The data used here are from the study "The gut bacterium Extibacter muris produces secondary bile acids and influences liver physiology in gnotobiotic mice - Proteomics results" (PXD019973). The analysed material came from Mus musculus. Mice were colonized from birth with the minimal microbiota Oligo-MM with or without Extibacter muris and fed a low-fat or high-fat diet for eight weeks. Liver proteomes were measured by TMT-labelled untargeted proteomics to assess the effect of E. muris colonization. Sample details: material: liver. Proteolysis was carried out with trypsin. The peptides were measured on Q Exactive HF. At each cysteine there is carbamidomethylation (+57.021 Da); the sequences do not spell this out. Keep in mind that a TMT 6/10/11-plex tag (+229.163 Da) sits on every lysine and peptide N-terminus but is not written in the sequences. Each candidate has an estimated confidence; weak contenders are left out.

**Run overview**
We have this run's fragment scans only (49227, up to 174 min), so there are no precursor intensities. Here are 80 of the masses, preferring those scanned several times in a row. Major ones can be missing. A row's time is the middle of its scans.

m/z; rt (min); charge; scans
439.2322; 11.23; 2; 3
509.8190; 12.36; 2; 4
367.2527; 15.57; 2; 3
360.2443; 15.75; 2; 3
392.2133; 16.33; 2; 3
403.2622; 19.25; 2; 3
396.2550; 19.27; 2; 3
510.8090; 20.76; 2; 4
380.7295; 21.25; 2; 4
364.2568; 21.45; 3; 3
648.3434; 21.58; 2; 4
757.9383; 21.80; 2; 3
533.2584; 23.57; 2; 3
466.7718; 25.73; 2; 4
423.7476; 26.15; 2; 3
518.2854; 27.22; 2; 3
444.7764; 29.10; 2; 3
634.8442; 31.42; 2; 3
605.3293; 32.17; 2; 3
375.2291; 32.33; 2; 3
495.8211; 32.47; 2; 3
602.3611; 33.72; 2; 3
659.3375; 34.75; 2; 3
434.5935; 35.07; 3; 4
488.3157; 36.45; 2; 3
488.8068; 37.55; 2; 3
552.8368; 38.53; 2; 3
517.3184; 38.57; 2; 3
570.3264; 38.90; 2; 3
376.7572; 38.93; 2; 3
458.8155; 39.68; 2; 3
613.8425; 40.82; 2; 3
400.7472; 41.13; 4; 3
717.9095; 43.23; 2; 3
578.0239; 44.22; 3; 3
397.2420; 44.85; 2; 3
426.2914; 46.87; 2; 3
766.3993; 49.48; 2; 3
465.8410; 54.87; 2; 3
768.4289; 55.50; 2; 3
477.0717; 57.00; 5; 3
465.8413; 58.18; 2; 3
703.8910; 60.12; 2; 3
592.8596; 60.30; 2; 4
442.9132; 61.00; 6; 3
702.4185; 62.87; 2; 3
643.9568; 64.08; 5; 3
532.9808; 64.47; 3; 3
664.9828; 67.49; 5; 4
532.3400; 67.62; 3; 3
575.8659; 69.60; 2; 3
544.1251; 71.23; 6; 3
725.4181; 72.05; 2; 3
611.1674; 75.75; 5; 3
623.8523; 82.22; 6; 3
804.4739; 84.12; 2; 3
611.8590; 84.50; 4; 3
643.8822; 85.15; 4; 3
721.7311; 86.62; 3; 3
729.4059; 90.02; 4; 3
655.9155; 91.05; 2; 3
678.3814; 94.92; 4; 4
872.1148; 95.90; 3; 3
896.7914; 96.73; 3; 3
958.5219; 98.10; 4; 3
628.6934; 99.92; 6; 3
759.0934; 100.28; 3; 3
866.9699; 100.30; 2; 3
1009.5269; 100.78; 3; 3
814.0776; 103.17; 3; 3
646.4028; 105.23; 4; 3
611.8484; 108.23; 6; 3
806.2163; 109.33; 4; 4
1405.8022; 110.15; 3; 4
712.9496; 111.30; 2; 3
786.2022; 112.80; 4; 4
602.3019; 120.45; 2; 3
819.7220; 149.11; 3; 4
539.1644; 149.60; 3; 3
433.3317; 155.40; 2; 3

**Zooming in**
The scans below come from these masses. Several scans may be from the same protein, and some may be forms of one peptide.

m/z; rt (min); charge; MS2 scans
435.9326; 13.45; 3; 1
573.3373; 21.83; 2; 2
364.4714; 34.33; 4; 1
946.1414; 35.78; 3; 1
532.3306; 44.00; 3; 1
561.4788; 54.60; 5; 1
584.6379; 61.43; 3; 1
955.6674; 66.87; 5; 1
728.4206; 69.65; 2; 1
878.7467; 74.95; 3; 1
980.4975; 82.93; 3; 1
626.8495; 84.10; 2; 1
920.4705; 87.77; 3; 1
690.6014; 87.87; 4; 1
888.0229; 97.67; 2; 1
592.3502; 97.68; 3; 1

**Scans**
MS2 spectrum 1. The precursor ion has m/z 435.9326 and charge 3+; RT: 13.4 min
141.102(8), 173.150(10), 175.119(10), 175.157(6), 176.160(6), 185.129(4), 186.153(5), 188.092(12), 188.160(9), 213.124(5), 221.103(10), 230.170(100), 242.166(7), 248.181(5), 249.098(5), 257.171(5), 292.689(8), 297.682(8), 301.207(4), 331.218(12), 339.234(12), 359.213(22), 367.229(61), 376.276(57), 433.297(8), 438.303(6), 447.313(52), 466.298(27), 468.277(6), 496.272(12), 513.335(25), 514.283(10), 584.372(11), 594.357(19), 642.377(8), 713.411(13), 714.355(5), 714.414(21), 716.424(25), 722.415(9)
Peak labels: whole tag at 230.170; y_3^2 at 292.689; b_3^2 at 297.682; a_1 at 339.234; b_1 at 367.229; y_1 at 376.276; a_2 at 438.303; y_2 at 447.313; b_2 at 466.298; y_3 at 584.372; b_3 at 594.357; b_4 at 722.415
Suggested sequence: HVQQHAK [high, 99%]

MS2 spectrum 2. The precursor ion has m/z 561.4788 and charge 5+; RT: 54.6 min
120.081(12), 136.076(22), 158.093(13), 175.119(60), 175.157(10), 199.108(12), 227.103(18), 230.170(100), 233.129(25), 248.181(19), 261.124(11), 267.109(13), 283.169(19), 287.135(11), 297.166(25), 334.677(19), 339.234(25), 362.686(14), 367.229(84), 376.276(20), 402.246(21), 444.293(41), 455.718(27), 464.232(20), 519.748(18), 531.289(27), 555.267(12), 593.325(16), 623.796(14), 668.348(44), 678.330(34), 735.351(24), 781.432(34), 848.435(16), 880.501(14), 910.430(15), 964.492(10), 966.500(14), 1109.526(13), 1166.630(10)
Peak labels: Y immonium at 136.076; y_1-NH3 at 158.093; y_1 at 175.119; PE-CO internal at 199.108; PE internal at 227.103; whole tag at 230.170; PY-CO internal at 233.129; PY internal at 261.124; HE internal at 267.109; TNA internal at 287.135; b_3^2 at 297.166; y_5^2 at 334.677; a_1 at 339.234; b_4^2 at 362.686; b_1 at 367.229; y_3 at 402.246; b_6^2 at 455.718; b_7^2 at 519.748; y_4 at 531.289; b_8^2 at 555.267; b_3 at 593.325; b_9^2 at 623.796; y_5 at 668.348; y_6 at 781.432; y_7 at 880.501; b_6 at 910.430; b_8 at 1109.526; y_10 at 1166.630
Suggested sequence: HPEMADQAHMPYTNAVIHEVQR [high, 99%]

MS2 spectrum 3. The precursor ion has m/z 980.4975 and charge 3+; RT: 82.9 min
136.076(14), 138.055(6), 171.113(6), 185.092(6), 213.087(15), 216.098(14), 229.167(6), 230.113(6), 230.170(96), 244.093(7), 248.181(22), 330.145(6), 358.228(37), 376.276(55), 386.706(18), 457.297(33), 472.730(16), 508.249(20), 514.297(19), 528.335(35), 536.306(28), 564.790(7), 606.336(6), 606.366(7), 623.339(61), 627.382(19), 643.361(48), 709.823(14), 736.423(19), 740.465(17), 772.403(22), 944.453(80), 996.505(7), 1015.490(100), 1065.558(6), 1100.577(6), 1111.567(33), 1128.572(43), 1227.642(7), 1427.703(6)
Peak labels: whole tag at 230.170; y_1 at 376.276; b_2 at 514.297; b_8^2 at 606.336; y_3 at 606.366; b_3 at 627.382; b_4 at 740.465; b_14-NH3^2 at 944.453
Suggested sequence: FHLIVNEECTEMTAIGEQTEK with an M+2 precursor [medium, 80%]

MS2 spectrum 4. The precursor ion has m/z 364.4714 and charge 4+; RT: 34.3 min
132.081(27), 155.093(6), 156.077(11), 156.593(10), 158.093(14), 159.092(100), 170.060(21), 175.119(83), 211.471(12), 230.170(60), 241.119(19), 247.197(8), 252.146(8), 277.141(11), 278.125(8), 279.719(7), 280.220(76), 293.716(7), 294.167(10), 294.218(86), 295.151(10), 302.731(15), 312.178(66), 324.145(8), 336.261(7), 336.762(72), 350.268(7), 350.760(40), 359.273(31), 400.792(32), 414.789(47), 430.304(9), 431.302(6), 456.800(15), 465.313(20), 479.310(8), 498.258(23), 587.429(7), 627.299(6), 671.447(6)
Peak labels: y_2^2 at 156.593; y_1-NH3 at 158.093; W immonium at 159.092; y_1 at 175.119; whole tag at 230.170; y_3-NH3^2 at 241.119; y_2-H2O at 294.167; b_1^2 at 294.218; y_2-NH3 at 295.151; y_2 at 312.178; WH internal at 324.145; b_2^2 at 350.760; b_3^2 at 414.789; b_4^2 at 479.310; y_3 at 498.258; b_1 at 587.429; y_4 at 627.299
Suggested sequence: KIQEWHR [high, 99%]

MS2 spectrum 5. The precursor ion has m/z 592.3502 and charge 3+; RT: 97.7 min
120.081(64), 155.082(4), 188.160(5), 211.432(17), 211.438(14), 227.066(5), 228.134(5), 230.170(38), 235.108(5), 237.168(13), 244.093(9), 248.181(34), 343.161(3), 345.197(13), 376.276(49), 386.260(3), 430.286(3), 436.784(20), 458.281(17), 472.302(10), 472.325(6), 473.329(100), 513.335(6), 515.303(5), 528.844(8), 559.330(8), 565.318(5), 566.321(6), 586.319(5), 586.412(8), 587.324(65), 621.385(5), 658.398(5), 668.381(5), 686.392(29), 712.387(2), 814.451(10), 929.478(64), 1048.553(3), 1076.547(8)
Peak labels: F immonium at 120.081; VQ internal at 228.134; whole tag at 230.170; y_2^2 at 237.168; QD internal at 244.093; VQD internal at 343.161; b_1 at 345.197; y_1 at 376.276; a_2 at 430.286; b_2 at 458.281; y_2 at 473.329; a_3 at 559.330; y_3 at 586.412; b_3 at 587.324; a_4 at 658.398; b_4-H2O at 668.381; b_4 at 686.392; b_5 at 814.451; b_6 at 929.478; a_7 at 1048.553; b_7 at 1076.547
Suggested sequence: DIEVQDFLIPK [high, 99%]

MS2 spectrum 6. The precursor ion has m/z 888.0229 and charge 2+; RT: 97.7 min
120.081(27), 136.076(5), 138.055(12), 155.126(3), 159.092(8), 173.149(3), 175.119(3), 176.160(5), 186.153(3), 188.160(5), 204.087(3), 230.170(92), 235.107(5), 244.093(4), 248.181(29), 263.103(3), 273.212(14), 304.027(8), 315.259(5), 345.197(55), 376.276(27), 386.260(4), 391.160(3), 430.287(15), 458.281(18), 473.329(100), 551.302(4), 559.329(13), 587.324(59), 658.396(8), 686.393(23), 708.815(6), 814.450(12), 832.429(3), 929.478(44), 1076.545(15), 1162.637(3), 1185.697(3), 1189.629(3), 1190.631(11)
Same neutral mass as scan 5, at another charge and at about the same time. The peaks in common include that scan's b_2, b_3, b_4, b_5, b_6, b_7, y_1 and y_2.
Peak labels: F immonium at 120.081; whole tag at 230.170; DF-CO internal at 235.107; QD internal at 244.093; DF internal at 263.103; b_1 at 345.197; y_1 at 376.276; QDF internal at 391.160; a_2 at 430.287; b_2 at 458.281; y_2 at 473.329; a_3 at 559.329; b_3 at 587.324; a_4 at 658.396; b_4 at 686.393; b_5 at 814.450; b_6 at 929.478; b_7 at 1076.545; b_8 at 1189.629
Suggested sequence: DIEVQDFLIPK [high, 99%]

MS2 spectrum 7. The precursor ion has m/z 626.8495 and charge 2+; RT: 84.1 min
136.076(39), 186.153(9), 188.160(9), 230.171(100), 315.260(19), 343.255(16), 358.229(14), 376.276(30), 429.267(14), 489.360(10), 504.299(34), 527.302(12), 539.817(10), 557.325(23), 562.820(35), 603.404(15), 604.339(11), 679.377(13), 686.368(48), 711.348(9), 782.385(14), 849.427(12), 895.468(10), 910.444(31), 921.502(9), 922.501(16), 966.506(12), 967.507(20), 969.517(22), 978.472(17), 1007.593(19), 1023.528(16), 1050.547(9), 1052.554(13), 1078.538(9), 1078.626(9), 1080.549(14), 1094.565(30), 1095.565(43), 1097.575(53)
Peak labels: whole tag at 230.171; a_1 at 315.260; b_1 at 343.255; y_1 at 376.276; y_4 at 679.377; y_6 at 910.444
Suggested sequence: LACSSQ[+0.9840]K [very low, 30%]

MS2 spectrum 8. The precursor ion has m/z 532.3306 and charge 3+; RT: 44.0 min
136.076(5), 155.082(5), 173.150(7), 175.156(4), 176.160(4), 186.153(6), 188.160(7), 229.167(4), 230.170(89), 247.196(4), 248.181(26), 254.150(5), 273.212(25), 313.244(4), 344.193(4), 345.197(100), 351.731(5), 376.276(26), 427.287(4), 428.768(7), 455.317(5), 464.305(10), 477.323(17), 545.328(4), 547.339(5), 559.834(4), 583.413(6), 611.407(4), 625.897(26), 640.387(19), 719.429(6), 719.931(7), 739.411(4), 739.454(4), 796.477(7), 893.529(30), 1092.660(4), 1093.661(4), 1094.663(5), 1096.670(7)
Peak labels: whole tag at 230.170; b_1 at 345.197; b_2^2 at 351.731; y_1 at 376.276; y_6^2 at 625.897; y_5 at 893.529
Suggested sequence: DKFELQK [medium, 80%]

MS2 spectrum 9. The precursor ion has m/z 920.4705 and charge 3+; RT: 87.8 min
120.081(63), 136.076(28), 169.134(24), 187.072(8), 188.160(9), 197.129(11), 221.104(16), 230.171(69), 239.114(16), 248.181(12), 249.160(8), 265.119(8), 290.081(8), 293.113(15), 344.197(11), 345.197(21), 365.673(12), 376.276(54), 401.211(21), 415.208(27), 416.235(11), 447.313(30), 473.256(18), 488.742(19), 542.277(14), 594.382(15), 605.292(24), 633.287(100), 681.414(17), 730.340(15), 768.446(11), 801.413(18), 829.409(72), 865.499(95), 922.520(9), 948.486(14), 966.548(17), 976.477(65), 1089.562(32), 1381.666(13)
Peak labels: F immonium at 120.081; Y immonium at 136.076; PV-CO internal at 169.134; PV internal at 197.129; HT-H2O internal at 221.104; whole tag at 230.171; HT internal at 239.114; YE-CO internal at 265.119; YE internal at 293.113; PVF internal at 344.197; b_1 at 345.197; y_1 at 376.276; b_2 at 416.235; y_2 at 447.313; b_3 at 473.256; y_3 at 594.382; a_4 at 605.292; b_4 at 633.287; y_4 at 681.414; b_5 at 730.340; y_5 at 768.446; a_6 at 801.413; b_6 at 829.409; y_6 at 865.499; a_7 at 948.486; y_7 at 966.548; b_7 at 976.477; b_8 at 1089.562; b_10 at 1381.666
Suggested sequence: DAGCPVFLYEFQHTPSSFAK [high, 99%]

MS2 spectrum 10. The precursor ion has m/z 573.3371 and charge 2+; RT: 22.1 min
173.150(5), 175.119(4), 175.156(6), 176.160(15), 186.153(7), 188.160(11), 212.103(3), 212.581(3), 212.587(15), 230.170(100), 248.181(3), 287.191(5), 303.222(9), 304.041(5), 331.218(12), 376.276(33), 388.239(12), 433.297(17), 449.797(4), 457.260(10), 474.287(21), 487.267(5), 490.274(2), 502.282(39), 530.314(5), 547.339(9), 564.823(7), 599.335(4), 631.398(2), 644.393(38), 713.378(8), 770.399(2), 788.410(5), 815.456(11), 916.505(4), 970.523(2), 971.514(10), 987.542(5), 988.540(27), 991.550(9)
Peak labels: NP internal at 212.103; whole tag at 230.170; a_1 at 303.222; b_1 at 331.218; y_1 at 376.276; b_2 at 388.239; y_2 at 433.297; a_3 at 474.287; b_3 at 502.282; y_3-NH3 at 530.314; y_3 at 547.339; precursor-NH3^2 at 564.823; b_4 at 599.335; y_4 at 644.393; b_5 at 713.378; b_6 at 770.399; y_6 at 815.456
Suggested sequence: TGNPNGK [high, 99%]

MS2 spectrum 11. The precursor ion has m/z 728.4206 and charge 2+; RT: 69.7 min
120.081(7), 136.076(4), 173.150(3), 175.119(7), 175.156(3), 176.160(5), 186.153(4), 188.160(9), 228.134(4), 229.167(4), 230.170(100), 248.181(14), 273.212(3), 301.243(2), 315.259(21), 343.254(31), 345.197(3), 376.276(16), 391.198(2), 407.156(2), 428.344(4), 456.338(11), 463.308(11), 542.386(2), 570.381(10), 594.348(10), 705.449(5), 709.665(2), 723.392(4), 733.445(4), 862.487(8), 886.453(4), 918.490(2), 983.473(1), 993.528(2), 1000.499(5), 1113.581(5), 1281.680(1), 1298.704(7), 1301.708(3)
Peak labels: Y immonium at 136.076; IN internal at 228.134; whole tag at 230.170; a_1 at 315.259; b_1 at 343.254; y_1 at 376.276; INY internal at 391.198; NYE internal at 407.156; a_2 at 428.344; b_2 at 456.338; y_2 at 463.308; a_3 at 542.386; b_3 at 570.381; y_3 at 594.348; a_4 at 705.449; y_4 at 723.392; b_4 at 733.445; b_5 at 862.487; y_5 at 886.453; y_6-NH3 at 983.473; b_6 at 993.528; y_6 at 1000.499; y_7 at 1113.581
Suggested sequence: LINYEMSK [high, 99%]

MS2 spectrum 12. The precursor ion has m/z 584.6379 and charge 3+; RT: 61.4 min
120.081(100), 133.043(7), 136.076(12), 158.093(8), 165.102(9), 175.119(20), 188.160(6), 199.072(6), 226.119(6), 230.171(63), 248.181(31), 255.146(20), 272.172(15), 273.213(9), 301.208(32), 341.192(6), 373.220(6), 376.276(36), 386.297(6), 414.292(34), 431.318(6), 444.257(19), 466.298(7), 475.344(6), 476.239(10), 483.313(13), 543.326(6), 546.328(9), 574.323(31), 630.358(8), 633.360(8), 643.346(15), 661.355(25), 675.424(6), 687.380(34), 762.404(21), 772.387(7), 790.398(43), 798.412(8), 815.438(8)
Peak labels: F immonium at 120.081; C(cam) immonium at 133.043; y_1-NH3 at 158.093; y_1 at 175.119; whole tag at 230.171; y_2-NH3 at 255.146; y_2 at 272.172; a_1 at 273.213; b_1 at 301.208; y_3 at 373.220; a_2 at 386.297; b_2 at 414.292; y_4 at 444.257; y_5 at 543.326; a_3 at 546.328; b_3 at 574.323; y_6 at 630.358; a_4 at 633.360; b_4-H2O at 643.346; b_4 at 661.355; y_7 at 687.380; a_5 at 762.404; b_5-H2O at 772.387; b_5 at 790.398; y_8-NH3 at 798.412; y_8 at 815.438
Suggested sequence: ALCSEFQGSVATPR [high, 99%]

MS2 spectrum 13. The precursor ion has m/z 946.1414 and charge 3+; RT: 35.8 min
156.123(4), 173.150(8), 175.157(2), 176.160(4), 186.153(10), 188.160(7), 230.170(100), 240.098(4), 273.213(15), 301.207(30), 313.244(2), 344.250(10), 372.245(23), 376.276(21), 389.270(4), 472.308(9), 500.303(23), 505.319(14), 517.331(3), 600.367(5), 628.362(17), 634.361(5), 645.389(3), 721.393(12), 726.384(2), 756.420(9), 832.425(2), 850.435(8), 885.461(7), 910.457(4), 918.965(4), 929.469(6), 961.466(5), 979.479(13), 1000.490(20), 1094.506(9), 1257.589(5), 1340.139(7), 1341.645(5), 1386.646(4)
Peak labels: whole tag at 230.170; a_1 at 273.213; b_1 at 301.207; a_2 at 344.250; b_2 at 372.245; y_1 at 376.276; a_3 at 472.308; b_3 at 500.303; y_2 at 505.319; a_4 at 600.367; b_4 at 628.362; y_3 at 634.361; y_4 at 721.393; y_8^2 at 726.384; b_5 at 756.420; y_5-H2O at 832.425; y_5 at 850.435; b_6 at 885.461; y_11-NH3^2 at 910.457; y_11^2 at 918.965; b_12^2 at 929.469; y_6-H2O at 961.466; y_6 at 979.479; b_7 at 1000.490; y_7 at 1094.506; b_9 at 1257.589
Suggested sequence: AAQQQEDQEQKDEESEEK [high, 99%]

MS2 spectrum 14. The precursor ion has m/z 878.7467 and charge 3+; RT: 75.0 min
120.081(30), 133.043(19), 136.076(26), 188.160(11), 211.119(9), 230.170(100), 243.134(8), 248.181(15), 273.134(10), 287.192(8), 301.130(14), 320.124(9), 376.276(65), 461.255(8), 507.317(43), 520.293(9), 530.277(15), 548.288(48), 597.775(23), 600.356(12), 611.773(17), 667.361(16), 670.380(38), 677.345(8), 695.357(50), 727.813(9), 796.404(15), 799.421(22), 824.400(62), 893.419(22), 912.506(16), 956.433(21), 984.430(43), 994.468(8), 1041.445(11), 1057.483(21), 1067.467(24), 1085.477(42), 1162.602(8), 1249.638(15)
Peak labels: F immonium at 120.081; C(cam) immonium at 133.043; Y immonium at 136.076; whole tag at 230.170; LE internal at 243.134; HY-CO internal at 273.134; b_1 at 287.192; HY internal at 301.130; y_1 at 376.276; b_3 at 461.255; y_2 at 507.317; a_4 at 520.293; b_4-H2O at 530.277; b_4 at 548.288; b_9^2 at 611.773; a_5 at 667.361; y_3 at 670.380; b_5-H2O at 677.345; b_5 at 695.357; b_11-H2O^2 at 727.813; a_6 at 796.404; y_4 at 799.421; b_6 at 824.400; y_5 at 912.506; a_7 at 956.433; b_7 at 984.430; a_8 at 1057.483; b_8-H2O at 1067.467; b_8 at 1085.477; y_7 at 1162.602; y_8 at 1249.638
Suggested sequence: GSSSFECTHYSSYLEYMK [high, 99%]

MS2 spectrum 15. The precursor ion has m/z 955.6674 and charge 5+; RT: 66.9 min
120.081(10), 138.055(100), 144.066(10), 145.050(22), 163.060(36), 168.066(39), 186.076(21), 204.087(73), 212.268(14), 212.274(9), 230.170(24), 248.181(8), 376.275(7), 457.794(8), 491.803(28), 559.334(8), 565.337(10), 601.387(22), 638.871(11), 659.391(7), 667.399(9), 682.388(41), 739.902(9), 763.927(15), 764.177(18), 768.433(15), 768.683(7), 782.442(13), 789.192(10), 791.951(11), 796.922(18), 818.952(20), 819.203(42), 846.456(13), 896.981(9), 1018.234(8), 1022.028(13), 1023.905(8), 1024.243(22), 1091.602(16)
Peak labels: -
Suggested sequence: not identified

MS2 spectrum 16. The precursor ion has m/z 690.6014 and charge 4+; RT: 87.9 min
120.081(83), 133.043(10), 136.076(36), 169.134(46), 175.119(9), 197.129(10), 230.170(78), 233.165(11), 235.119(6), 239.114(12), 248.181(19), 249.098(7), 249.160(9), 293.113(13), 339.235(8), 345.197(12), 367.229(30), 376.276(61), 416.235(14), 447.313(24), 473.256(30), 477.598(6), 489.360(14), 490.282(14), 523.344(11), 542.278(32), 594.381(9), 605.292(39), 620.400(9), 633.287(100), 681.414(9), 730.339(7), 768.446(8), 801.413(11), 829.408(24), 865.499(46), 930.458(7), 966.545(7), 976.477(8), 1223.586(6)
Same neutral mass as scan 9, in a different charge state and at about the same time. Shared peaks include scan 9's b_7, y_1, y_2, y_3, y_4, y_5, y_6 and y_7.
Peak labels: F immonium at 120.081; C(cam) immonium at 133.043; Y immonium at 136.076; PV-CO internal at 169.134; PV internal at 197.129; whole tag at 230.170; HT internal at 239.114; YE internal at 293.113; b_1 at 345.197; y_1 at 376.276; b_2 at 416.235; y_2 at 447.313; b_3 at 473.256; y_3 at 594.381; a_4 at 605.292; b_4 at 633.287; y_4 at 681.414; b_5 at 730.339; y_5 at 768.446; a_6 at 801.413; b_6 at 829.408; y_6 at 865.499; y_7 at 966.545; b_7 at 976.477
Suggested sequence: DAGCPVFLYEFQHTPSSFAK [high, 99%]

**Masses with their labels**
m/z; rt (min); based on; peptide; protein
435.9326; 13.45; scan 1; HVQQHAK; Comt
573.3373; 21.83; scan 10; TGNPNGK; Ces3a (or a close relative)
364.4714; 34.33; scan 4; KIQEWHR; Ces3a (or a close relative)
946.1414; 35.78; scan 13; AAQQQEDQEQKDEESEEK; Igbp1
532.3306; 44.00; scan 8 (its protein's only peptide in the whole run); DKFELQK (uncertain); Cep112, if the peptide is right (rests on one peptide)
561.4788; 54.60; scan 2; HPEMADQAHMPYTNAVIHEVQR; Cyp2d9
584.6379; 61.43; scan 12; ALCSEFQGSVATPR; Mbl2
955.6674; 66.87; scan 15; unknown; -
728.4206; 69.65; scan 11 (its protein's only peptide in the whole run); LINYEMSK; Mpc1 (rests on one peptide)
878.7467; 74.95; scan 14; GSSSFECTHYSSYLEYMK; Comt
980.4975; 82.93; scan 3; FHLIVNEECTEMTAIGEQTEK with an M+2 precursor (uncertain); Mup3, if the peptide is right
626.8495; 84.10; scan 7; LACSSQ[+0.9840]K (only a guess); Abat, if the peptide is right
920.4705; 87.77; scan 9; DAGCPVFLYEFQHTPSSFAK; Ces3a (or a close relative)
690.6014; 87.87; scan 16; DAGCPVFLYEFQHTPSSFAK; Ces3a (or a close relative)
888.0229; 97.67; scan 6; DIEVQDFLIPK; Cyp2d9 (or a close relative)
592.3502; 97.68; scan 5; DIEVQDFLIPK; Cyp2d9 (or a close relative)

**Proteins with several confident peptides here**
- Scans 1 and 14: 2 peptides of Catechol O-methyltransferase (Comt, O88587). These scans cover residues 55-61 and 228-245 of its 265 residues.
- Scans 2, 5 and 6: 2 peptides of Cytochrome P450 2D9 (Cyp2d9, P11714). These scans cover residues 347-368 and 384-394 of its 504 residues. 1 of the peptides could also come from a close relative.
- Scans 4, 9, 10 and 16: 3 peptides of Carboxylesterase 3A (Ces3a, Q63880). These scans cover residues 431-450, 506-512 and 554-560 of its 571 residues. Each could also come from a close relative.